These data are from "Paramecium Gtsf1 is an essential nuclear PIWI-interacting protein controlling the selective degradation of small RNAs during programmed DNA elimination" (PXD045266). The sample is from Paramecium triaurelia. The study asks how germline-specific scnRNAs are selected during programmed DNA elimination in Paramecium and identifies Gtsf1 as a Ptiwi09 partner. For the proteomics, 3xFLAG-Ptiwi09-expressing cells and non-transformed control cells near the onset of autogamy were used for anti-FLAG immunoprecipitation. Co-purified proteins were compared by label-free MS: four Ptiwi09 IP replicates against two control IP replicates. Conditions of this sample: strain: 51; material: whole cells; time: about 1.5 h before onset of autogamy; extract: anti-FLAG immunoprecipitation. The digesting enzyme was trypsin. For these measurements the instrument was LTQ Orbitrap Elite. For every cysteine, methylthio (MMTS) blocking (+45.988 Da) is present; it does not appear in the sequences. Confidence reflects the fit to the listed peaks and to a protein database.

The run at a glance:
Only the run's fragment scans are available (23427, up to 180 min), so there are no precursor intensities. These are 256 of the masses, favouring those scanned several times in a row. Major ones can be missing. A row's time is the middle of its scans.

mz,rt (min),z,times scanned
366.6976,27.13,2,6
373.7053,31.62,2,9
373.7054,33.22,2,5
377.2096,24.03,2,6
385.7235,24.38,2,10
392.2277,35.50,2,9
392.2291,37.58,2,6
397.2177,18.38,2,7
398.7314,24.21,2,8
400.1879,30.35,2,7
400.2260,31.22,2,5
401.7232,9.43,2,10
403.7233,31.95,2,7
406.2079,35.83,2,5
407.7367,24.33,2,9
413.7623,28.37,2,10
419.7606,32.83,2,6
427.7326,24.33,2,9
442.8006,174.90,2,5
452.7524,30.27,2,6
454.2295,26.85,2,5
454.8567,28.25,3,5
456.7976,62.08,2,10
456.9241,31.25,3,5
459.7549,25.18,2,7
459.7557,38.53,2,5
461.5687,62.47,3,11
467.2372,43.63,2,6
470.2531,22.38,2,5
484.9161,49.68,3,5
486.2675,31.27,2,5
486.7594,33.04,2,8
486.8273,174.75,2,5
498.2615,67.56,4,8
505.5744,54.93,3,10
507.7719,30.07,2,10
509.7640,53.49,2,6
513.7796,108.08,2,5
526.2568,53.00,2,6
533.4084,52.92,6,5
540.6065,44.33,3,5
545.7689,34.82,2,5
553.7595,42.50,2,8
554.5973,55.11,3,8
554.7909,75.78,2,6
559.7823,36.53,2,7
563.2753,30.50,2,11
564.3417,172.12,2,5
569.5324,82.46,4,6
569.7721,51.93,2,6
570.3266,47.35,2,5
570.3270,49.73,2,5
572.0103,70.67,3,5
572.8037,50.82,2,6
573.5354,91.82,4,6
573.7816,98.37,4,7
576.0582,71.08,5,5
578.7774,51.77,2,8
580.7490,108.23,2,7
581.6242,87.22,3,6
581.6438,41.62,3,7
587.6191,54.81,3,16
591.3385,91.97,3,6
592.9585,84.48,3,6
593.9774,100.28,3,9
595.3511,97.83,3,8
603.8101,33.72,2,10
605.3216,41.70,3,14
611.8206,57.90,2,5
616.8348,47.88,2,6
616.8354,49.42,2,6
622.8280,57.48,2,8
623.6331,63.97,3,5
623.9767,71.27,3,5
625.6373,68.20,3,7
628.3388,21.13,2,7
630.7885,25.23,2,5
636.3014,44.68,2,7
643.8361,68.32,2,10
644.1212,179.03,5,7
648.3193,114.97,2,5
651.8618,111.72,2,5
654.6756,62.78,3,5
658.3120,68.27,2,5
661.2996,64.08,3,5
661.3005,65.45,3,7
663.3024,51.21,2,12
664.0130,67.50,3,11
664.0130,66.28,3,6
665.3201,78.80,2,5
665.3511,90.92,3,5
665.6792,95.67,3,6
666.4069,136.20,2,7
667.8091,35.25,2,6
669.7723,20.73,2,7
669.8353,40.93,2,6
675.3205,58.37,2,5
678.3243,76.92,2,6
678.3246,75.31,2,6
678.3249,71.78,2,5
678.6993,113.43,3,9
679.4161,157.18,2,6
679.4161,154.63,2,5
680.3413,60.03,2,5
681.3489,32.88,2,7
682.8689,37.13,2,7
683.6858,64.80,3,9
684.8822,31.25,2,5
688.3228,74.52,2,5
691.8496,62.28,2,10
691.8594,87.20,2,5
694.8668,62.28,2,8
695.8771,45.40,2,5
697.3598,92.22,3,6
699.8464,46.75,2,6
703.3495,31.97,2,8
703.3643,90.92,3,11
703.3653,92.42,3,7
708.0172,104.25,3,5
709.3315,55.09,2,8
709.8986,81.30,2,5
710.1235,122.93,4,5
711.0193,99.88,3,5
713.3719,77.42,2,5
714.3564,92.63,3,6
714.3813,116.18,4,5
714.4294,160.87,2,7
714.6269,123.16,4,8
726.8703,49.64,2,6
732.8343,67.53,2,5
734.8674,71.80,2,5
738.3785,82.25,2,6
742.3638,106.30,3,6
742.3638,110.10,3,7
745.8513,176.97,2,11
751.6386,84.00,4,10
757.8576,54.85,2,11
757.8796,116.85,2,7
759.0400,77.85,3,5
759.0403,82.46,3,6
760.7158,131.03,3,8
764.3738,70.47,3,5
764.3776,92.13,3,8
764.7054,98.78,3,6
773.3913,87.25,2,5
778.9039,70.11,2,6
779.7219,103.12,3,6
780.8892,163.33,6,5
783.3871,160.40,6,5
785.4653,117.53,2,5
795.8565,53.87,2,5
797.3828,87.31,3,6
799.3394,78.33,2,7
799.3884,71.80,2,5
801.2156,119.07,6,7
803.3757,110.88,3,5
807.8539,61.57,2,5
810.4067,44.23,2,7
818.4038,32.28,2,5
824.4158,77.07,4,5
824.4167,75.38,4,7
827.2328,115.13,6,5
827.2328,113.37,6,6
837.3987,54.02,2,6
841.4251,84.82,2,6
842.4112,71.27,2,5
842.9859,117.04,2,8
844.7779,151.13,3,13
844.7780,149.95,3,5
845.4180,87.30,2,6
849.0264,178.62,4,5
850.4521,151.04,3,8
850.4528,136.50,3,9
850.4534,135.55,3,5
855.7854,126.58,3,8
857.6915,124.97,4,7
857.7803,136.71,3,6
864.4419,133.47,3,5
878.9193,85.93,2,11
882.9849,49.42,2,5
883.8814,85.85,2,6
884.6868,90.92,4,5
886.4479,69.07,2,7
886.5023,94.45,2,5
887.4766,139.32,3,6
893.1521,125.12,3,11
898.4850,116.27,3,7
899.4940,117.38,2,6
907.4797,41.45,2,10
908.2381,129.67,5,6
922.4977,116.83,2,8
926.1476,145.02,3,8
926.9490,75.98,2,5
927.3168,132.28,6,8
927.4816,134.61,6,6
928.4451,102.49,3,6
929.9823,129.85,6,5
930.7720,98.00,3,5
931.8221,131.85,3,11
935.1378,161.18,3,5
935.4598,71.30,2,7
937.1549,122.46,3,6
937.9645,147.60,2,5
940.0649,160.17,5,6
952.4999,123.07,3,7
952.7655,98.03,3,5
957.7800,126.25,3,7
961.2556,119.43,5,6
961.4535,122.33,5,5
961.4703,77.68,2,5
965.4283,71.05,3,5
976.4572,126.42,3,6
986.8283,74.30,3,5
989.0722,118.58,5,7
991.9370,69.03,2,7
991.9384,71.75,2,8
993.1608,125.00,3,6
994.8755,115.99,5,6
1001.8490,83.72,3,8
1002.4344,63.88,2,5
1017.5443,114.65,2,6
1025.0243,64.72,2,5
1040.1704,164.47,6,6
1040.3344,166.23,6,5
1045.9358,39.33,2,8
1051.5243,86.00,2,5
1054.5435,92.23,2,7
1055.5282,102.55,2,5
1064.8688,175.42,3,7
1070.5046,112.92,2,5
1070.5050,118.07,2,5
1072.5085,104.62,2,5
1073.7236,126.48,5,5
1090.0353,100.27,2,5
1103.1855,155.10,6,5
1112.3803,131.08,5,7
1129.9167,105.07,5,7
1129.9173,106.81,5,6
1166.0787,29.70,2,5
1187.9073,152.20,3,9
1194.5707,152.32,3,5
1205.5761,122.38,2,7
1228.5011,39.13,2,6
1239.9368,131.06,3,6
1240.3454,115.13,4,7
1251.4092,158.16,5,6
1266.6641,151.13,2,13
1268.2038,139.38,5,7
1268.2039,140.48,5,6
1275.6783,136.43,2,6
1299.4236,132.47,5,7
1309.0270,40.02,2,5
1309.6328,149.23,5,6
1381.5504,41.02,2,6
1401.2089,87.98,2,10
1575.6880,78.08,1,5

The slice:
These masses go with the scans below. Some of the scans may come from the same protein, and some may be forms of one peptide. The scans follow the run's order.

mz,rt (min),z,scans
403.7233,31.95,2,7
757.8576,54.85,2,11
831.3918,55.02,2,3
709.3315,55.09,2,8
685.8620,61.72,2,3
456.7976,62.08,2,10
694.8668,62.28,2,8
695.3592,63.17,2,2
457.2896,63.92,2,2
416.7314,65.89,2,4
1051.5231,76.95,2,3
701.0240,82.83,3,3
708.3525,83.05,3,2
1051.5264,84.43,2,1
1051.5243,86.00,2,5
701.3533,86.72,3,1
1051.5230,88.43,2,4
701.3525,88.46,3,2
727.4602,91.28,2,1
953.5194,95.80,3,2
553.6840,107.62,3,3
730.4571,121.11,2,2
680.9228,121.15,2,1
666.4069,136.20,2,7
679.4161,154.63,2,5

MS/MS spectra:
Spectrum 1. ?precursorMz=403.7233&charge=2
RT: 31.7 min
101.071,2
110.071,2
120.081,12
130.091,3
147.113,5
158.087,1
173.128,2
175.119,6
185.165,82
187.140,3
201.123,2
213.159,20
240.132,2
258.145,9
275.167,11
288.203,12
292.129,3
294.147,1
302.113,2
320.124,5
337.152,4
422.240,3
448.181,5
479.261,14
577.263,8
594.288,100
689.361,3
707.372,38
Match: VLDGFQK
Match confidence: 0.99
Protein: Uncharacterized protein (POCTA_138.1.T0710179, A0A8S1VPL6, Paramecium octaurelia)
Identified fragments:
y5 594.288
a2 185.165
y6 707.372
b2 213.159
y4 479.261
imm(F) 120.081
y2-NH3 258.145
y5-NH3 577.263
y1 147.113
internal DGF 320.124
internal DGFQ 448.181
y3 422.240
y6-H2O 689.361
imm(Q) 101.071
y4(2+) 240.132

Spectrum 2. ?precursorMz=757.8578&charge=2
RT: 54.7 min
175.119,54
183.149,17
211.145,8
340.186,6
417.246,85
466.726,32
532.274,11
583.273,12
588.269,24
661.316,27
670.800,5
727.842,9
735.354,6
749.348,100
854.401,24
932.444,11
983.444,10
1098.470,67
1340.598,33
Match: PIEQDRDEDLER
Match confidence: 0.99
Protein: Uncharacterized protein (POCTA_138.1.T0710179, A0A8S1VPL6, Paramecium octaurelia)
Identified fragments:
parent-NH3(2+) 749.348
y3 417.246
b9 1098.470
y1 175.119
b11 1340.598
y7(2+) 466.726
y5 661.316
y9(2+) 588.269
b7 854.401
a2 183.149
b5 583.273
y4 532.274
y7 932.444
b8 983.444
b2 211.145
b3 340.186
b11(2+) 670.800

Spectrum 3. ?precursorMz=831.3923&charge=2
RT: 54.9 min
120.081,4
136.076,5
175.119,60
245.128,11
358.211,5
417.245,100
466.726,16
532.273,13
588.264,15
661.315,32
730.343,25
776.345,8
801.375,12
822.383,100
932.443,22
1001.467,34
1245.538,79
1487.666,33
Compared with scan 2, this peptide measures about 147.07 Da heavier. Shared peaks include scan 2's y1, y3, y4, y5, y7, y7(2+) and y9(2+). Moved by the same mass: that scan's b2 to 358.211 (b3 here), b5 to 730.343 (b6 here), b7 to 1001.467 (b8 here), b9 to 1245.538 (b10 here), b11 to 1487.666 (b12 here).
Match: FPIEQDRDEDLER
Match confidence: 0.99
Protein: Uncharacterized protein (POCTA_138.1.T0710179, A0A8S1VPL6, Paramecium octaurelia)
Identified fragments:
y3 417.245
parent-H2O(2+) 822.383
b10 1245.538
y1 175.119
b8 1001.467
b12 1487.666
y5 661.315
b6 730.343
y7 932.443
y7(2+) 466.726
y9(2+) 588.264
y4 532.273
b2 245.128
y6 776.345
b3 358.211
imm(F) 120.081

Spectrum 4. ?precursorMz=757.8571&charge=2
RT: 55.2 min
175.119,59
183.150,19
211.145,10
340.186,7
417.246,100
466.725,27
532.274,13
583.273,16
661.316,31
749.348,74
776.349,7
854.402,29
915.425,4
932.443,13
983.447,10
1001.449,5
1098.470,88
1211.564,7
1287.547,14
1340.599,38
Same precursor as scan 2 and at about the same time. Shared peaks include scan 2's b9, b11, y1, y3, y4, y5, y7 and y7(2+).
Match: PIEQDRDEDLER
Match confidence: 0.99
Protein: Uncharacterized protein (POCTA_138.1.T0710179, A0A8S1VPL6, Paramecium octaurelia)
Identified fragments:
y3 417.246
b9 1098.470
parent-NH3(2+) 749.348
y1 175.119
b11 1340.599
y5 661.316
b7 854.402
y7(2+) 466.725
a2 183.150
b5 583.273
y10-NH3 1287.547
y7 932.443
y4 532.274
b8 983.447
b2 211.145
b10 1211.564
b3 340.186
y6 776.349
y7-NH3 915.425

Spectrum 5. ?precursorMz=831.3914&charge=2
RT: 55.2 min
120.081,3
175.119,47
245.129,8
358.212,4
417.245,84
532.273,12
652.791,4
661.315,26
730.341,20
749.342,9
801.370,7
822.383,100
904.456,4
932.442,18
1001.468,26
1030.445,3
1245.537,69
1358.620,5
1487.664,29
The same precursor as scan 3 and at about the same time. Shared peaks include that scan's b8, b10, b12, y1, y3, y4, y5 and y7.
Match: FPIEQDRDEDLER
Match confidence: 0.99
Protein: Uncharacterized protein (POCTA_138.1.T0710179, A0A8S1VPL6, Paramecium octaurelia)
Identified fragments:
parent-H2O(2+) 822.383
y3 417.245
b10 1245.537
y1 175.119
b12 1487.664
y5 661.315
b8 1001.468
b6 730.341
y7 932.442
y4 532.273
y12-NH3(2+) 749.342
b2 245.129
b11 1358.620
b3 358.212
y10(2+) 652.791
imm(F) 120.081
y8-NH3 1030.445

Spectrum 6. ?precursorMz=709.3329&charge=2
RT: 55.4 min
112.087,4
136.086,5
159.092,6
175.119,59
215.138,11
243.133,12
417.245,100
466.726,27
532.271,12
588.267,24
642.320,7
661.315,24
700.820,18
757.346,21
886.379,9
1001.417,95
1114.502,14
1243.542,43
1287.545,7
Relative to scan 4, the neutral mass is about 97.05 Da lighter. Shared peaks include that scan's y1, y3, y4, y5 and y7(2+). Moved by the same mass: that scan's b3 to 243.133 (b2 here), b7 to 757.346 (b6 here), b9 to 1001.417 (b8 here), b10 to 1114.502 (b9 here), b11 to 1243.542 (b10 here).
Match: IEQDRDEDLER
Match confidence: 0.99
Protein: Uncharacterized protein (POCTA_138.1.T0710179, A0A8S1VPL6, Paramecium octaurelia)
Identified fragments:
y3 417.245
b8 1001.417
y1 175.119
b10 1243.542
y7(2+) 466.726
y5 661.315
y9(2+) 588.267
b6 757.346
parent-NH3(2+) 700.820
b9 1114.502
b2 243.133
y4 532.271
a2 215.138
y10-NH3 1287.545
b5 642.320
imm(R-NH3) 112.087

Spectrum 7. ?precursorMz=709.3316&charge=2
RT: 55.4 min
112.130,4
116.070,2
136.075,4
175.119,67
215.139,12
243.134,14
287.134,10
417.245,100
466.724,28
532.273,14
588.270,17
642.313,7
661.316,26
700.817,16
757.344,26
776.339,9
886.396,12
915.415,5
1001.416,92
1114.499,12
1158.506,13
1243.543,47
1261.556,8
Same precursor as scan 6 and at about the same time. The peaks in common include that scan's b9, b10, y1, y3, y4, y5, y7(2+) and y9(2+).
Match: IEQDRDEDLER
Match confidence: 0.99
Protein: Uncharacterized protein (POCTA_138.1.T0710179, A0A8S1VPL6, Paramecium octaurelia)
Identified fragments:
y3 417.245
b8 1001.416
y1 175.119
b10 1243.543
y7(2+) 466.724
b6 757.344
y5 661.316
y9(2+) 588.270
parent-NH3(2+) 700.817
y4 532.273
b2 243.134
y9-NH3 1158.506
a2 215.139
b9 1114.499
b7 886.396
y2-NH3 287.134
y6 776.339
b5 642.313
y7-NH3 915.415

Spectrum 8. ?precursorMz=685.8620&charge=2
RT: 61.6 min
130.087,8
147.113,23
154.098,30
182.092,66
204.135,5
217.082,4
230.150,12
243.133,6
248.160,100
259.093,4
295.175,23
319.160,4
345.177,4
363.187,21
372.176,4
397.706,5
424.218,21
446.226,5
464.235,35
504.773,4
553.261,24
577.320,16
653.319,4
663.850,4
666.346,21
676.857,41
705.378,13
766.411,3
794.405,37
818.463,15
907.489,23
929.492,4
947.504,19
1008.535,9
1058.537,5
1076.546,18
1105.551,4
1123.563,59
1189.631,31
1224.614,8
Match: no confident match

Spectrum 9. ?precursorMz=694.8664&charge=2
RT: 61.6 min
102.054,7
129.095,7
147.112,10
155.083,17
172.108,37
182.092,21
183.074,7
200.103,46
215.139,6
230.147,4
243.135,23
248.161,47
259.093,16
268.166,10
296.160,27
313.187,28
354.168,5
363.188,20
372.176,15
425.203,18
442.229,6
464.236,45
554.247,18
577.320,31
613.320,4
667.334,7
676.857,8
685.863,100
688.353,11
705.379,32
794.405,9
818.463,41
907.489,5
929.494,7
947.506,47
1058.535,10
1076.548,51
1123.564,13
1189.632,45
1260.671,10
Match: QALEELQITDTK
Match confidence: 0.99
Protein: Uncharacterized protein (POCTA_138.1.T0710179, A0A8S1VPL6, Paramecium octaurelia)
Identified fragments:
parent-H2O(2+) 685.863
y9 1076.548
y8 947.506
y2 248.161
b2 200.103
y4 464.236
y10 1189.632
y7 818.463
a2 172.108
y6 705.379
y5 577.320
b3 313.187
b3-NH3 296.160
internal LE 243.135
b2-H2O 182.092
y3 363.188
b5-NH3 554.247
b4-NH3 425.203
internal EE 259.093
internal LEE 372.176
b10-H2O 1123.564
y6-NH3 688.353
y9-H2O 1058.535
y1 147.112
y11 1260.671
b7-H2O 794.405
y8-H2O 929.494
b6-NH3 667.334
imm(E) 102.054
b2-NH3 183.074
internal IT 215.139
b4 442.229
b8-H2O 907.489
internal LEE-H2O 354.168
y2-H2O 230.147

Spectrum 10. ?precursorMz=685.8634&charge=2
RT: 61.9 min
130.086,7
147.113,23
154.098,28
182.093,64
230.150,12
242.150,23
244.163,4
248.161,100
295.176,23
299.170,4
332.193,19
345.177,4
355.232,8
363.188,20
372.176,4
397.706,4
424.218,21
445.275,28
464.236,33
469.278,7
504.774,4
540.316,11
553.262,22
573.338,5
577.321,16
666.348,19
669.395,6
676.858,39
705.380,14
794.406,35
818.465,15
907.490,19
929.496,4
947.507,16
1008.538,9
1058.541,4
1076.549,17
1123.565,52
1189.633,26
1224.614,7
Match: unknown

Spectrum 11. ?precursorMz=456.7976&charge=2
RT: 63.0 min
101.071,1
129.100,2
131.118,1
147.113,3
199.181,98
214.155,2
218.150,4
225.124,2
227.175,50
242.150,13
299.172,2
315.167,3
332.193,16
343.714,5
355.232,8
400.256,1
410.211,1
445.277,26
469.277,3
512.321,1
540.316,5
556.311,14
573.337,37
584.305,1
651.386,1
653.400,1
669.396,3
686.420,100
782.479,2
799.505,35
Match: ILIQLNAK
Match confidence: 0.98
Protein: Uncharacterized protein (POCTA_138.1.T0710179, A0A8S1VPL6, Paramecium octaurelia)
Identified fragments:
y6 686.420
a2 199.181
b2 227.175
y5 573.337
y7 799.505
y4 445.277
y3 332.193
y5-NH3 556.311
internal IQ 242.150
internal LIQ 355.232
y6(2+) 343.714
y2 218.150
y3-NH3 315.167
y6-NH3 669.396
internal IQLN 469.277
y1 147.113
internal LNA 299.172
y7-NH3 782.479
internal IQ-CO 214.155
y7(2+) 400.256
imm(Q) 101.071

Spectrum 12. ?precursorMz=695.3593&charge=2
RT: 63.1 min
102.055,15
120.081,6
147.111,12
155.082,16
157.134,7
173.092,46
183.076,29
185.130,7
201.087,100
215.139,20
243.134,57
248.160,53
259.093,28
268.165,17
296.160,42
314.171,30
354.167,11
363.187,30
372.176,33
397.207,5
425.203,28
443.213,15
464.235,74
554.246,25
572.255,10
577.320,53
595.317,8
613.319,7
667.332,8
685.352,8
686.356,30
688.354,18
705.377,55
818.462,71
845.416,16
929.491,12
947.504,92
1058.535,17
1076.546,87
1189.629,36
Relative to scan 9, this peptide measures about 0.99 Da heavier. Recurring here: scan 9's y3, y4, y5, y6, y7, y8, y9 and y10. Moved by the same mass: that scan's b2 to 201.087, b3 to 314.171, b4 to 443.213.
Match: Q[+0.9840]ALEELQITDTK
Match confidence: 0.99
Protein: Uncharacterized protein (POCTA_138.1.T0710179, A0A8S1VPL6, Paramecium octaurelia)
Identified fragments:
b2 201.087
y8 947.504
y9 1076.546
y4 464.235
y7 818.462
internal LE 243.134
y6 705.377
y2 248.160
y5 577.320
a2 173.092
b3-H2O 296.160
y10 1189.629
internal LEE 372.176
y3 363.187
b3 314.171
parent-H2O(2+) 686.356
b2-H2O 183.076
internal EE 259.093
b4-H2O 425.203
b5-H2O 554.246
internal IT 215.139
y6-NH3 688.354
y9-H2O 1058.535
b4 443.213
a1 102.055
y1 147.111
y8-H2O 929.491
internal LEE-H2O 354.167
b5 572.255
y10(2+) 595.317
b6-H2O 667.332
internal AL-CO 157.134
internal AL 185.130

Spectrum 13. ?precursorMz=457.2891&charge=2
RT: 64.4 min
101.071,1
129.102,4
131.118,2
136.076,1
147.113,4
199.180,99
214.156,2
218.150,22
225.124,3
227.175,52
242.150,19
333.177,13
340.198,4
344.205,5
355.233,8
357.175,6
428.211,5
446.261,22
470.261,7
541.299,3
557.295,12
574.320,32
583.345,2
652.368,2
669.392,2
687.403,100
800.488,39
Compared with scan 11, this peptide measures about 0.98 Da heavier. Recurring here: scan 11's b2, y1 and y2. Moved by the same mass, divided by the ion's charge: that scan's y3 to 333.177, y4 to 446.261, y5 to 574.320, y6 to 687.403, y6(2+) to 344.205.
Match: ILIQLN[+0.9840]AK
Match confidence: 0.99
Protein: Uncharacterized protein (POCTA_138.1.T0710179, A0A8S1VPL6, Paramecium octaurelia)
Identified fragments:
y6 687.403
a2 199.180
b2 227.175
y7 800.488
y5 574.320
y4 446.261
y2 218.150
internal IQ 242.150
y3 333.177
y5-NH3 557.295
internal LIQ 355.233
internal IQLN[+0.9840] 470.261
internal QLN[+0.9840] 357.175
y6(2+) 344.205
internal QLN[+0.9840]A 428.211
y1 147.113
y1-H2O 129.102
internal IQ-CO 214.156
imm(Q) 101.071

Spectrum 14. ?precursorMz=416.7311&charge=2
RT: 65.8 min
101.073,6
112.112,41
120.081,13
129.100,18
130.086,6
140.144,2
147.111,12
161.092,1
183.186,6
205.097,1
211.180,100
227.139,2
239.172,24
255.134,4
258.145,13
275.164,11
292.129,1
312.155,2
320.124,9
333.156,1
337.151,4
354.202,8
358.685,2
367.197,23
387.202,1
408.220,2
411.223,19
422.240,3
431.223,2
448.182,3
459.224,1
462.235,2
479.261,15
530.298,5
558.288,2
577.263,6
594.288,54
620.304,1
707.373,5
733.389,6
Compared with scan 1, this peptide measures about 26.02 Da heavier. Recurring here: that scan's y1, y3, y4, y5 and y6.
Match: [+26.0157]-VLDGFQK
Match confidence: 0.80
Protein: Uncharacterized protein (POCTA_138.1.T0710179, A0A8S1VPL6, Paramecium octaurelia), if the peptide is right
Identified fragments:
a2 211.180
y5 594.288
b4 411.223
y4 479.261
y2-NH3 258.145
imm(F) 120.081
y1 147.111
internal DGF 320.124
b3 354.202
y1-NH3 130.086
y5-NH3 577.263
a5 530.298
y6 707.373
y3 422.240
internal DGFQ 448.182
y4-NH3 462.235
b5 558.288
parent-NH3(2+) 408.220
internal GF 205.097
internal GFQ 333.156

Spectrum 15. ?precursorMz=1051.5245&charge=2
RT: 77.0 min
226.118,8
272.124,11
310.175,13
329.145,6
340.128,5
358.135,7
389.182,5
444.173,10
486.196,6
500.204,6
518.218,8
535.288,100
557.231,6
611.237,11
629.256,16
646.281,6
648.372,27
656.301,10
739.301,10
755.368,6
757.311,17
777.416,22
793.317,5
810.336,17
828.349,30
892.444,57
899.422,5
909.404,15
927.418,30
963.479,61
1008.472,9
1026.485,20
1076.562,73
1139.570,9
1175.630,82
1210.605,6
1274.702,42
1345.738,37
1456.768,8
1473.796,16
Match: DGVGDGQQAVVLAN[+0.9840]ELPQYK
Match confidence: 0.99
Protein: Uncharacterized protein (POCTA_138.1.T0710179, A0A8S1VPL6, Paramecium octaurelia)
Identified fragments:
y4 535.288
y10 1175.630
y9 1076.562
y8 963.479
y7 892.444
y11 1274.702
y12 1345.738
b9 828.349
b10 927.418
y5 648.372
y6 777.416
b11 1026.485
b9-H2O 810.336
b8 757.311
y13 1473.796
b7 629.256
b10-H2O 909.404
y2 310.175
b7-H2O 611.237
b3 272.124
b8-H2O 739.301
b5 444.173
b11-H2O 1008.472
b12 1139.570
y13-NH3 1456.768
internal PQ 226.118
internal GDGQ 358.135
b13 1210.605
b4 329.145
internal PQY 389.182
a10 899.422

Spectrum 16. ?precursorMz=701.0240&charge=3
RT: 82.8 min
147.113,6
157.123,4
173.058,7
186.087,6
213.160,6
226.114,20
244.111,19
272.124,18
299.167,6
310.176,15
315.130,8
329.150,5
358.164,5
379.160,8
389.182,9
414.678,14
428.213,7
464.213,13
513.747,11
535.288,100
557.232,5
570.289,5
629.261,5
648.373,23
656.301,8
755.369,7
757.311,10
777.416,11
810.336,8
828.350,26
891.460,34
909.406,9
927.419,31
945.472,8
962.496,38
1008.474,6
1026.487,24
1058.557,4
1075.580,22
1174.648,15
Relative to scan 15, the neutral mass is about 0.98 Da lighter. Shared peaks include scan 15's b8, b9, b10, b11, y2, y4, y5 and y6. Moved by the same mass: that scan's y7 to 891.460, y8 to 962.496, y9 to 1075.580, y10 to 1174.648.
Match: DGVGDGQQAVVLANELPQYK
Match confidence: 0.99
Protein: Uncharacterized protein (POCTA_138.1.T0710179, A0A8S1VPL6, Paramecium octaurelia)
Identified fragments:
y4 535.288
y8 962.496
y7 891.460
b10 927.419
b9 828.350
b11 1026.487
y5 648.373
y9 1075.580
b3 272.124
y2 310.176
y10 1174.648
y6 777.416
b8 757.311
b10-H2O 909.406
internal PQY 389.182
internal ANE 315.130
b9-H2O 810.336
y8-NH3 945.472
b2 173.058
internal LANE 428.213
internal GQ 186.087
b11-H2O 1008.474
internal VL 213.160
y1 147.113
b4 329.150
y9-NH3 1058.557

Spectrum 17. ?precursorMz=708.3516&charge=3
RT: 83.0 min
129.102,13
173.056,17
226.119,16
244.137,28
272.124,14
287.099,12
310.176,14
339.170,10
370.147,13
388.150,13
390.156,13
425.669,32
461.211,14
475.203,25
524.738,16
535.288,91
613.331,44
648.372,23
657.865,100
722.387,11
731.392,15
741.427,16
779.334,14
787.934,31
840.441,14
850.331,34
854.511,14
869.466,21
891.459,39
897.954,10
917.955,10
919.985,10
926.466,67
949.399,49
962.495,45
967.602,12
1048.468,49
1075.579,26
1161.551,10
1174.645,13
Relative to scan 16, this peptide measures about 21.98 Da heavier. Shared peaks include scan 16's b3, y2, y4, y5, y7, y8, y9 and y10. Shifted by that mass: that scan's b9 to 850.331, b10 to 949.399, b11 to 1048.468.
Match: DGVGDGQQAVVLANELPQYK + a sodium ion in place of a proton (+21.982 Da) (site open)
Match confidence: 0.90
Protein: Uncharacterized protein (POCTA_138.1.T0710179, A0A8S1VPL6, Paramecium octaurelia)
Identified fragments:
y4 535.288
y17(2+) 926.466
b11 1048.468
b10 949.399
y8 962.495
y7 891.459
b9 850.331
y9 1075.579
y5 648.372
b2 173.056
internal PQ 226.119
b3 272.124
y2 310.176
y1-H2O 129.102
y10 1174.645
y17-NH3(2+) 917.955
y16(2+) 897.954
b12 1161.551

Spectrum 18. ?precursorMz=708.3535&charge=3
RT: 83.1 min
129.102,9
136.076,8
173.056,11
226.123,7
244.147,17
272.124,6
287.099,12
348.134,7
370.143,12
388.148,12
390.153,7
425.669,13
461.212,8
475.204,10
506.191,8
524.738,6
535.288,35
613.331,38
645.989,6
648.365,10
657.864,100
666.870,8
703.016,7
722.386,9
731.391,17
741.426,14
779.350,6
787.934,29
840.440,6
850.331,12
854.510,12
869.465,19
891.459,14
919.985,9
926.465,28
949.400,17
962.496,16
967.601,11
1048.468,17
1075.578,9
Match: DGVGDGQQAVVLANELPQYK and a sodium ion in place of a proton (+21.982 Da), position not fixed by the fragments
Match confidence: 0.40
Protein: Uncharacterized protein (POCTA_138.1.T0710179, A0A8S1VPL6, Paramecium octaurelia), if the peptide is right
Identified fragments:
y4 535.288
y17(2+) 926.465
b10 949.400
b11 1048.468
y8 962.496
y7 891.459
b9 850.331
b2 173.056
y1-H2O 129.102
y9 1075.578
imm(Y) 136.076
b3 272.124

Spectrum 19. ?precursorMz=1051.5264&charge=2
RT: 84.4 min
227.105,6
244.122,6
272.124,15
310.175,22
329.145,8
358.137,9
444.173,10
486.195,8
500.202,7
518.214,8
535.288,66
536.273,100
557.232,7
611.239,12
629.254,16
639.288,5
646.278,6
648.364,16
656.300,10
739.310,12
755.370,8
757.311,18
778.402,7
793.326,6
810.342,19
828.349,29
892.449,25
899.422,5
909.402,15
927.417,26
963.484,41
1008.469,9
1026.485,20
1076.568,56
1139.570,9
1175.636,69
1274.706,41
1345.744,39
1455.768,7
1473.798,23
The same precursor as scan 15, but 7 min later. Shared peaks include scan 15's y5, y7, y8, y9, y10, y11, y12 and y13.
Match: DGVGDGQQAVVLAN[+0.9840]ELPQYK
Match confidence: 0.75
Next best: DGVGDGQQAVVLANELPQ[+0.9840]YK 0.15
Protein: Uncharacterized protein (POCTA_138.1.T0710179, A0A8S1VPL6, Paramecium octaurelia)
Identified fragments for the first candidate:
y10 1175.636
y4 535.288
y9 1076.568
y8 963.484
y11 1274.706
y12 1345.744
b9 828.349
b10 927.417
y7 892.449
y13 1473.798
y2 310.175
b11 1026.485
b9-H2O 810.342
b8 757.311
b7 629.254
y5 648.364
b3 272.124
b10-H2O 909.402
b7-H2O 611.239
b8-H2O 739.310
b5 444.173
internal GDGQ 358.137
b12 1139.570
b11-H2O 1008.469
b4 329.145
a10 899.422

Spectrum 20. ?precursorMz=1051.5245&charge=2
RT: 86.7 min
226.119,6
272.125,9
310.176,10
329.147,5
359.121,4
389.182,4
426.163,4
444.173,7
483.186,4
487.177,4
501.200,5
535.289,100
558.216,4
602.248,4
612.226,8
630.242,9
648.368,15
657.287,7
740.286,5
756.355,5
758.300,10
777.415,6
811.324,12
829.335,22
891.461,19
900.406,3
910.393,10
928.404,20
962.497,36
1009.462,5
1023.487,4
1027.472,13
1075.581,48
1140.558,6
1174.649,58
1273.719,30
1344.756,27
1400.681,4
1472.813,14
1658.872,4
The same precursor as scan 15, but 10 min later. A modification may sit on another residue here, which would move the fragments between the two sites. Shared peaks include that scan's b3, b4, b5, y2, y4, y5 and y6.
Match: DGVGDGQ[+0.9840]QAVVLANELPQYK
Match confidence: 0.99
Protein: Uncharacterized protein (POCTA_138.1.T0710179, A0A8S1VPL6, Paramecium octaurelia)
Identified fragments:
y4 535.289
y10 1174.649
y9 1075.581
y8 962.497
y11 1273.719
y12 1344.756
b9 829.335
b10 928.404
y7 891.461
y5 648.368
y13 1472.813
b11 1027.472
b9-H2O 811.324
b8 758.300
b10-H2O 910.393
y2 310.176
b7 630.242
b3 272.125
b7-H2O 612.226
b5 444.173
internal PQ 226.119
y6 777.415
b12 1140.558
b11-H2O 1009.462
b4 329.147
b8-H2O 740.286
b6 501.200
y15 1658.872
internal PQY 389.182
internal GDGQ[+0.9840] 359.121
b6-H2O 483.186
b5-H2O 426.163
a10 900.406

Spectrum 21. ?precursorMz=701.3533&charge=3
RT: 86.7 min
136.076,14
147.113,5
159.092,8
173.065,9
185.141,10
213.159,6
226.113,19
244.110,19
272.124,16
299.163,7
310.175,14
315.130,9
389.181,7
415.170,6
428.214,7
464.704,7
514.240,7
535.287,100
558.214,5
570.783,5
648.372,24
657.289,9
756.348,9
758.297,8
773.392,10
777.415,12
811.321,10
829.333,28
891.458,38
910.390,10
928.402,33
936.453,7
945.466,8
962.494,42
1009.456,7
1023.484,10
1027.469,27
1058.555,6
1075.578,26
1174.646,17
Same neutral mass as scan 15, at another charge, but 10 min later. A modification may sit on another residue here, which would move the fragments between the two sites. Shared peaks include that scan's b3, y2, y4, y5 and y6.
Match: DGVGDGQQ[+0.9840]AVVLANELPQYK
Match confidence: 0.55
Next best: DGVGDGQ[+0.9840]QAVVLANELPQYK 0.40
Protein: Uncharacterized protein (POCTA_138.1.T0710179, A0A8S1VPL6, Paramecium octaurelia)
Identified fragments for the first candidate:
y4 535.287
y8 962.494
y7 891.458
b10 928.402
b9 829.333
b11 1027.469
y9 1075.578
y5 648.372
y10 1174.646
b3 272.124
imm(Y) 136.076
y2 310.175
y6 777.415
b9-H2O 811.321
b10-H2O 910.390
internal GQQ[+0.9840] 315.130
y8-NH3 945.466
b8 758.297
internal PQY 389.181
internal QQ[+0.9840]AV 428.214
b11-H2O 1009.456
y9-NH3 1058.555
internal VL 213.159
y1 147.113

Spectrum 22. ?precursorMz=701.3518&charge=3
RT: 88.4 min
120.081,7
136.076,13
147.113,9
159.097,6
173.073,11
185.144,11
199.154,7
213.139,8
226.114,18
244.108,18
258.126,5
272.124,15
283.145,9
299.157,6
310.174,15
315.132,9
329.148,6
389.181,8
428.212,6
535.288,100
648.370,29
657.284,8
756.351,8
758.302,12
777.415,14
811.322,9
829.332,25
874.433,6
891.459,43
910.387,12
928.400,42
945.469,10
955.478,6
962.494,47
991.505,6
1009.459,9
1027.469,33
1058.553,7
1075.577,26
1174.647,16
Same neutral mass as scan 15, in a different charge state, but 11 min later. A modification may sit on another residue here, which would move the fragments between the two sites. Recurring here: scan 15's b3, b4, y2, y4, y5 and y6.
Match: DGVGDGQQ[+0.9840]AVVLANELPQYK
Match confidence: 0.60
Next best: DGVGDGQ[+0.9840]QAVVLANELPQYK 0.35
Protein: Uncharacterized protein (POCTA_138.1.T0710179, A0A8S1VPL6, Paramecium octaurelia)
Identified fragments for the first candidate:
y4 535.288
y8 962.494
y7 891.459
b10 928.400
b11 1027.469
y5 648.370
y9 1075.577
b9 829.332
y10 1174.647
y2 310.174
b3 272.124
y6 777.415
imm(Y) 136.076
b8 758.302
b10-H2O 910.387
y8-NH3 945.469
y1 147.113
internal GQQ[+0.9840] 315.132
b11-H2O 1009.459
b9-H2O 811.322
internal PQY 389.181
y9-NH3 1058.553
y7-NH3 874.433
internal QQ[+0.9840]AV 428.212
b4 329.148

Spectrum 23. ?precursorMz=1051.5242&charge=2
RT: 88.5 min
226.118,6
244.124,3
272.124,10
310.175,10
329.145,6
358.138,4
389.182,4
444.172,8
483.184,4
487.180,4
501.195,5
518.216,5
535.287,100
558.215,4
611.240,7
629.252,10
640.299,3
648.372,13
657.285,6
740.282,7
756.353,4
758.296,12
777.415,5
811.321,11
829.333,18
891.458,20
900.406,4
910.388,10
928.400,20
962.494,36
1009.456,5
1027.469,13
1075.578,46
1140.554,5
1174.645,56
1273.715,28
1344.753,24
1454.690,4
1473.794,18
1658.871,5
Same precursor as scan 15, but 12 min later. A modification may sit on another residue here, which would move the fragments between the two sites. The peaks in common include scan 15's b4, b5, b7, y2, y4, y5, y6 and y13.
Match: DGVGDGQQ[+0.9840]AVVLANELPQYK
Match confidence: 0.99
Protein: Uncharacterized protein (POCTA_138.1.T0710179, A0A8S1VPL6, Paramecium octaurelia)
Identified fragments:
y4 535.287
y10 1174.645
y9 1075.578
y8 962.494
y11 1273.715
y12 1344.753
b10 928.400
y7 891.458
b9 829.333
y13 1473.794
y5 648.372
b11 1027.469
b8 758.296
b9-H2O 811.321
b10-H2O 910.388
y2 310.175
b3 272.124
b7 629.252
b5 444.172
b8-H2O 740.282
b7-H2O 611.240
b4 329.145
internal PQ 226.118
b12 1140.554
y6 777.415
y15 1658.871
b11-H2O 1009.456
b6 501.195
b6-H2O 483.184
internal GDGQ 358.138
internal PQY 389.182
a10 900.406

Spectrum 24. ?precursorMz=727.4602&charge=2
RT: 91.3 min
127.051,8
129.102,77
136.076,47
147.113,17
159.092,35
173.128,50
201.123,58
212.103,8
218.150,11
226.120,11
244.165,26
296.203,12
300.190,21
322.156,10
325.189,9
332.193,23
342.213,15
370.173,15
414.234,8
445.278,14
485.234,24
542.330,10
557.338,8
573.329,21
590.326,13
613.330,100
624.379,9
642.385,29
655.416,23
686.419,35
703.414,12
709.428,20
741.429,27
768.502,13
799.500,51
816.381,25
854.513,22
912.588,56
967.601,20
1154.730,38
Against scan 11, this peptide measures about 541.33 Da heavier. Shared peaks include that scan's y1, y2, y3, y4, y5, y6 and y7. Shifted by that mass: scan 11's b2 to 768.502 (b7 here).
Match: SIVNKILIQLNAK
Match confidence: 0.99
Protein: Uncharacterized protein (POCTA_138.1.T0710179, A0A8S1VPL6, Paramecium octaurelia)
Identified fragments:
y1-H2O 129.102
b2 201.123
y8 912.588
y7 799.500
a2 173.128
y10 1154.730
y6 686.419
y3 332.193
b6 655.416
y5 573.329
b3 300.190
y1 147.113
internal VNK 342.213
y4 445.278
b7 768.502
y2 218.150
b5 542.330
b4 414.234

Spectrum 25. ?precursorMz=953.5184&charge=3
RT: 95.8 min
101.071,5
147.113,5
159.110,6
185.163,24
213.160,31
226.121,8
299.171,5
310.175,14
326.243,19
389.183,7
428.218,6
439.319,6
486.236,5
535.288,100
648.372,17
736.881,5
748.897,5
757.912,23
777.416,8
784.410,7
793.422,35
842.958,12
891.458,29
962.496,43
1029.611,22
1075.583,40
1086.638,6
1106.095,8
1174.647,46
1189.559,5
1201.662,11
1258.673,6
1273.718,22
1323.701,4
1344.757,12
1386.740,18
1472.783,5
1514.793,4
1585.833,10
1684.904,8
Against scan 16, the neutral mass is about 757.48 Da heavier. The peaks in common include scan 16's y2, y4, y5, y6, y7, y8, y9 and y10. Shifted by that mass: that scan's b3 to 1029.611 (b9 here), b4 to 1086.638 (b10 here), b8 to 1514.793 (b14 here), b9 to 1585.833 (b15 here), b10 to 1684.904 (b16 here).
Match: LVIIYRDGVGDGQQAVVLANELPQYK
Match confidence: 0.99
Protein: Uncharacterized protein (POCTA_138.1.T0710179, A0A8S1VPL6, Paramecium octaurelia)
Identified fragments:
y4 535.288
y10 1174.647
y8 962.496
y9 1075.583
b15(2+) 793.422
b2 213.160
y7 891.458
a2 185.163
b9 1029.611
y11 1273.718
b3 326.243
b13 1386.740
y5 648.372
y2 310.175
y12 1344.757
b16(2+) 842.958
b11 1201.662
b15 1585.833
b16 1684.904
internal PQ 226.121
b21(2+) 1106.095
y6 777.416
internal PQY 389.183
b15-H2O(2+) 784.410
b12 1258.673
b10 1086.638
imm(Q) 101.071
y1 147.113
internal QAV 299.171
b14-H2O(2+) 748.897
y24(2+) 1323.701
b14 1514.793

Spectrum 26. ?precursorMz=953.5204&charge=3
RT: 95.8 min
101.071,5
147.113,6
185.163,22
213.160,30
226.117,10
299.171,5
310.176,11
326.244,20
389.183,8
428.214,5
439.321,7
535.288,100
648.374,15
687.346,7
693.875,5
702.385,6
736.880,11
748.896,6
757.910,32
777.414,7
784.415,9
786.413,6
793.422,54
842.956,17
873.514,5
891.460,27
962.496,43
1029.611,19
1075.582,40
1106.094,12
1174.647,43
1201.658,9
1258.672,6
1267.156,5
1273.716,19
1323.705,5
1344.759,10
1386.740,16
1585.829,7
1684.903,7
Same precursor as scan 25 and at about the same time. Recurring here: scan 25's y6, y7, y8, y9, y10, y11, y12 and y24(2+).
Match: LVIIYRDGVGDGQQAVVLANELPQYK
Match confidence: 0.99
Protein: Uncharacterized protein (POCTA_138.1.T0710179, A0A8S1VPL6, Paramecium octaurelia)
Identified fragments:
y4 535.288
b15(2+) 793.422
y8 962.496
y10 1174.647
y9 1075.582
b14(2+) 757.910
b2 213.160
y7 891.460
a2 185.163
b3 326.244
b9 1029.611
y11 1273.716
b16(2+) 842.956
b13 1386.740
y5 648.374
b21(2+) 1106.094
y2 310.176
y12 1344.759
internal PQ 226.117
b15-H2O(2+) 784.415
b11 1201.658
internal PQY 389.183
y6 777.414
b16 1684.903
b15 1585.829
b12 1258.672
b14-H2O(2+) 748.896
y1 147.113
b13(2+) 693.875
imm(Q) 101.071
internal LANE 428.214
b7 873.514
y23(2+) 1267.156
internal QAV 299.171
y24(2+) 1323.705

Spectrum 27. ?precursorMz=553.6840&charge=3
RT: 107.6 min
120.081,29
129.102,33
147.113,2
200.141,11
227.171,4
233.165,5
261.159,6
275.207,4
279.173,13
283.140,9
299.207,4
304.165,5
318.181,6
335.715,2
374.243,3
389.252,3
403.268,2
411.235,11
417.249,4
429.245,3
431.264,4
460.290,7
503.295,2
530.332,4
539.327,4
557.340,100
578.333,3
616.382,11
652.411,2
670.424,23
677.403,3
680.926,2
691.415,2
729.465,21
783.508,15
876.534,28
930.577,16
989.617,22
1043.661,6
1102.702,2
Match: AKVGFLLFLLPGQKK
Match confidence: 0.99
Protein: Uncharacterized protein (POCTA_138.1.T0710179, A0A8S1VPL6, Paramecium octaurelia)
Identified fragments:
y5 557.340
y1-H2O 129.102
imm(F) 120.081
b8 876.534
y6 670.424
b9 989.617
b7 729.465
y8 930.577
y7 783.508
y5(2+) 279.173
b6 616.382
b2 200.141
internal PGQK 411.235
internal PGQ 283.140
y4 460.290
internal GFL 318.181
internal FL 261.159
y9 1043.661
internal VGF 304.165
internal FL-CO 233.165
y2 275.207
internal VGFL 417.249
internal GFLL 431.264
b3 299.207
internal FLL 374.243
b5 503.295
y3 403.268
b10 1102.702
y11(2+) 652.411
y1 147.113
y12(2+) 680.926
y6(2+) 335.715

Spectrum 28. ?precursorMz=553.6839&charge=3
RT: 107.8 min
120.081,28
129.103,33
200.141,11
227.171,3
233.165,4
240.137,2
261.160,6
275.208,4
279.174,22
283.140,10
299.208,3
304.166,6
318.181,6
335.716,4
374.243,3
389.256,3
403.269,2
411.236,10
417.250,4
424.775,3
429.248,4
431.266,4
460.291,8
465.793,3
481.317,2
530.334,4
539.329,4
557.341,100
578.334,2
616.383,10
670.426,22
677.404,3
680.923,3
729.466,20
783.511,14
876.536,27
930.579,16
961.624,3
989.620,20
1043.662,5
Same precursor as scan 27 and at about the same time. The peaks in common include that scan's y5, y5(2+), y6, y6(2+), y7, y8, y9 and y12(2+).
Match: AKVGFLLFLLPGQKK
Match confidence: 0.99
Protein: Uncharacterized protein (POCTA_138.1.T0710179, A0A8S1VPL6, Paramecium octaurelia)
Identified fragments:
y5 557.341
y1-H2O 129.103
imm(F) 120.081
b8 876.536
y6 670.426
y5(2+) 279.174
b7 729.466
b9 989.620
y8 930.579
y7 783.511
b2 200.141
b6 616.383
internal PGQK 411.236
internal PGQ 283.140
y4 460.291
internal GFL 318.181
internal FL 261.160
internal VGF 304.166
y9 1043.662
internal VGFL 417.250
internal FL-CO 233.165
y2 275.208
y6(2+) 335.716
internal GFLL 431.266
b3 299.208
internal FLL 374.243
y12(2+) 680.923
a9 961.624
y8(2+) 465.793
y3 403.269

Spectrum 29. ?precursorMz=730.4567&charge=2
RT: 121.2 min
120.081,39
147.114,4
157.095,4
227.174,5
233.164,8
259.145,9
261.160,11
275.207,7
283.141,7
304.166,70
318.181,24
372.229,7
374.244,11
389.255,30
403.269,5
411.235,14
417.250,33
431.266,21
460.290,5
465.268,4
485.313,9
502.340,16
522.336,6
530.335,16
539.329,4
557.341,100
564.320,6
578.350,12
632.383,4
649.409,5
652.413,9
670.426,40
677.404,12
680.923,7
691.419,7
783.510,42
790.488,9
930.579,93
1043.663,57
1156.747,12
Compared with scan 28, this peptide measures about 199.13 Da lighter. The peaks in common include scan 28's y3, y4, y5, y6, y7, y8, y9 and y12(2+). Moved by the same mass: scan 28's b6 to 417.250 (b4 here), b7 to 530.335 (b5 here), b8 to 677.404 (b6 here), b9 to 790.488 (b7 here).
Match: VGFLLFLLPGQKK
Match confidence: 0.99
Protein: Uncharacterized protein (POCTA_138.1.T0710179, A0A8S1VPL6, Paramecium octaurelia)
Identified fragments:
y5 557.341
y8 930.579
b3 304.166
y9 1043.663
y7 783.510
y6 670.426
imm(F) 120.081
b4 417.250
a4 389.255
internal GFL 318.181
internal GFLL 431.266
b5 530.335
a5 502.340
internal PGQK 411.235
y10 1156.747
b6 677.404
internal FL 261.160
internal FLL 374.244
b7 790.488
y11(2+) 652.413
internal FL-CO 233.164
y12(2+) 680.923
y2 275.207
internal PGQ 283.141
y9(2+) 522.336
a6 649.409
internal LL 227.174
y3 403.269
y4 460.290
y1 147.114
b2 157.095

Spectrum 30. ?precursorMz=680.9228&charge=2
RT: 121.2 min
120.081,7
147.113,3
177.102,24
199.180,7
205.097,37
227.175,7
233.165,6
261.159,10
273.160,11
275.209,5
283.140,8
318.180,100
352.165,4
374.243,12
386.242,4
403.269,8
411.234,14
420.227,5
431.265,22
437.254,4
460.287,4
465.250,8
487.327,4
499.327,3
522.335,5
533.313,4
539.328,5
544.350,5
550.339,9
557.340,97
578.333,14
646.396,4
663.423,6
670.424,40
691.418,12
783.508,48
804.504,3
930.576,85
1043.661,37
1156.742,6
Relative to scan 29, the neutral mass is about 99.07 Da lighter. Shared peaks include scan 29's y4, y5, y6, y7, y8, y9, y9(2+) and y10. Shifted by that mass: that scan's b3 to 205.097 (b2 here), b4 to 318.180 (b3 here), b5 to 431.265 (b4 here), b6 to 578.333 (b5 here), b7 to 691.418 (b6 here).
Match: GFLLFLLPGQKK
Match confidence: 0.99
Protein: Uncharacterized protein (POCTA_138.1.T0710179, A0A8S1VPL6, Paramecium octaurelia)
Identified fragments:
b3 318.180
y5 557.340
y8 930.576
y7 783.508
y6 670.424
b2 205.097
y9 1043.661
a2 177.102
b4 431.265
b5 578.333
internal PGQK 411.234
internal FLL 374.243
b6 691.418
internal FL 261.159
a5 550.339
y3 403.269
internal PGQ 283.140
imm(F) 120.081
internal LL-CO 199.180
internal LL 227.175
y10 1156.742
a6 663.423
internal FL-CO 233.165
y2 275.209
y9(2+) 522.335
y3-NH3 386.242
internal LLFL 487.327
y4 460.287
y1 147.113
b7 804.504

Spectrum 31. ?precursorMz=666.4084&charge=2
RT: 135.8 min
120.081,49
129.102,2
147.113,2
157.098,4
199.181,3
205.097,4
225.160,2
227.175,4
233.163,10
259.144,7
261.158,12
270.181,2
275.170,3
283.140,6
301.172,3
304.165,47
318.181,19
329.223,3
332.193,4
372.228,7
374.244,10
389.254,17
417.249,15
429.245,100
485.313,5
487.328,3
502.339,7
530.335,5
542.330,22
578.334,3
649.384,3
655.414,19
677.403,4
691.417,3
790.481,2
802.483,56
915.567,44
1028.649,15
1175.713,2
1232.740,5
Relative to scan 29, the neutral mass is about 128.10 Da lighter. Shared peaks include that scan's b2, b3, b4, b5, b6, b7 and y1. Shifted by that mass: that scan's y3 to 275.170 (y2 here), y4 to 332.193 (y3 here), y5 to 429.245 (y4 here), y6 to 542.330 (y5 here), y7 to 655.414 (y6 here).
Match: VGFLLFLLPGQK
Match confidence: 0.99
Protein: Uncharacterized protein (POCTA_138.1.T0710179, A0A8S1VPL6, Paramecium octaurelia)
Identified fragments:
y4 429.245
y7 802.483
imm(F) 120.081
b3 304.165
y8 915.567
y5 542.330
internal GFL 318.181
y6 655.414
a4 389.254
b4 417.249
y9 1028.649
internal FL 261.158
internal FL-CO 233.163
internal FLL 374.244
a5 502.339
internal PGQ 283.140
b5 530.335
y11 1232.740
b2 157.098
internal LL 227.175
b6 677.403
y3 332.193
internal GF 205.097
internal LL-CO 199.181
internal LLFL 487.328
y2 275.170
a2 129.102
y1 147.113
b7 790.481
y10 1175.713

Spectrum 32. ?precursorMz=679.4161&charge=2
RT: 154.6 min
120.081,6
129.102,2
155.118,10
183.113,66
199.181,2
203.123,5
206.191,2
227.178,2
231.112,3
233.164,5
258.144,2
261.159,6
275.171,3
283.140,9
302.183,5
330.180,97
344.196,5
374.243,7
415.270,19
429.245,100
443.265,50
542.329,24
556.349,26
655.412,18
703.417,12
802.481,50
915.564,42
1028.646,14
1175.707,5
Against scan 31, the neutral mass is about 26.02 Da heavier. Shared peaks include that scan's y2, y4, y5, y6, y7, y8, y9 and y10. Shifted by that mass: that scan's b2 to 183.113, b3 to 330.180, b4 to 443.265, b5 to 556.349, b6 to 703.417.
Match: [+26.0157]-VGFLLFLLPGQK
Match confidence: 0.90
Protein: Uncharacterized protein (POCTA_138.1.T0710179, A0A8S1VPL6, Paramecium octaurelia)
Identified fragments:
y4 429.245
b3 330.180
b2 183.113
b4 443.265
y7 802.481
y8 915.564
b5 556.349
y5 542.329
a4 415.270
y6 655.412
y9 1028.646
b6 703.417
a2 155.118
internal PGQ 283.140
internal FLL 374.243
imm(F) 120.081
internal FL 261.159
y10 1175.707
a3 302.183
internal FL-CO 233.164
y2 275.171
y2-NH3 258.144
y1-H2O 129.102

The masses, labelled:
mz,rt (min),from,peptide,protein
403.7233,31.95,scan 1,VLDGFQK,Uncharacterized protein (A0A8S1VPL6)
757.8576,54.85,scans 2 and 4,PIEQDRDEDLER,Uncharacterized protein (A0A8S1VPL6)
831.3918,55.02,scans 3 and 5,FPIEQDRDEDLER,Uncharacterized protein (A0A8S1VPL6)
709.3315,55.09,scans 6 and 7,IEQDRDEDLER,Uncharacterized protein (A0A8S1VPL6)
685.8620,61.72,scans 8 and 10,unassigned,-
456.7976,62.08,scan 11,ILIQLNAK,Uncharacterized protein (A0A8S1VPL6)
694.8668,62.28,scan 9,QALEELQITDTK,Uncharacterized protein (A0A8S1VPL6)
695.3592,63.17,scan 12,Q[+0.9840]ALEELQITDTK,Uncharacterized protein (A0A8S1VPL6)
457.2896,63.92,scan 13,ILIQLN[+0.9840]AK,Uncharacterized protein (A0A8S1VPL6)
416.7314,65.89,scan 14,[+26.0157]-VLDGFQK (uncertain),"Uncharacterized protein (A0A8S1VPL6), if the peptide is right"
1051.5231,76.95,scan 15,DGVGDGQQAVVLAN[+0.9840]ELPQYK,Uncharacterized protein (A0A8S1VPL6)
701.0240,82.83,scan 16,DGVGDGQQAVVLANELPQYK,Uncharacterized protein (A0A8S1VPL6)
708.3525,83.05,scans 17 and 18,"DGVGDGQQAVVLANELPQYK and a sodium ion in place of a proton (+21.982 Da), position not fixed by the fragments",Uncharacterized protein (A0A8S1VPL6)
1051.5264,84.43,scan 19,DGVGDGQQAVVLAN[+0.9840]ELPQYK (site uncertain),Uncharacterized protein (A0A8S1VPL6)
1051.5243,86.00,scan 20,DGVGDGQ[+0.9840]QAVVLANELPQYK,Uncharacterized protein (A0A8S1VPL6)
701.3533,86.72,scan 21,DGVGDGQQ[+0.9840]AVVLANELPQYK (site uncertain),Uncharacterized protein (A0A8S1VPL6)
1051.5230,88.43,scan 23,DGVGDGQQ[+0.9840]AVVLANELPQYK,Uncharacterized protein (A0A8S1VPL6)
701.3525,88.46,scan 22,DGVGDGQQ[+0.9840]AVVLANELPQYK (site uncertain),Uncharacterized protein (A0A8S1VPL6)
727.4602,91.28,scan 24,SIVNKILIQLNAK,Uncharacterized protein (A0A8S1VPL6)
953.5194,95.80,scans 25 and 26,LVIIYRDGVGDGQQAVVLANELPQYK,Uncharacterized protein (A0A8S1VPL6)
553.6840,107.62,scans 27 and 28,AKVGFLLFLLPGQKK,Uncharacterized protein (A0A8S1VPL6)
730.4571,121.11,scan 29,VGFLLFLLPGQKK,Uncharacterized protein (A0A8S1VPL6)
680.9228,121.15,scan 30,GFLLFLLPGQKK,Uncharacterized protein (A0A8S1VPL6)
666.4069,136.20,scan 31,VGFLLFLLPGQK,Uncharacterized protein (A0A8S1VPL6)
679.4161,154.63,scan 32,[+26.0157]-VGFLLFLLPGQK,Uncharacterized protein (A0A8S1VPL6)

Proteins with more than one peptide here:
- Scans 1, 2, 3, 4, 5, 6, 7, 9, 11, 12, 13, 15, 16, 17, 19, 20, 21, 22, 23, 24, 25, 26, 27, 28, 29, 30, 31 and 32: 13 peptides of Uncharacterized protein (POCTA_138.1.T0710179, A0A8S1VPL6, Paramecium octaurelia). These scans cover residues 430-449, 456-470, 504-516 and 601-638 of its 774 residues. Scans 14 and 18 may belong here too.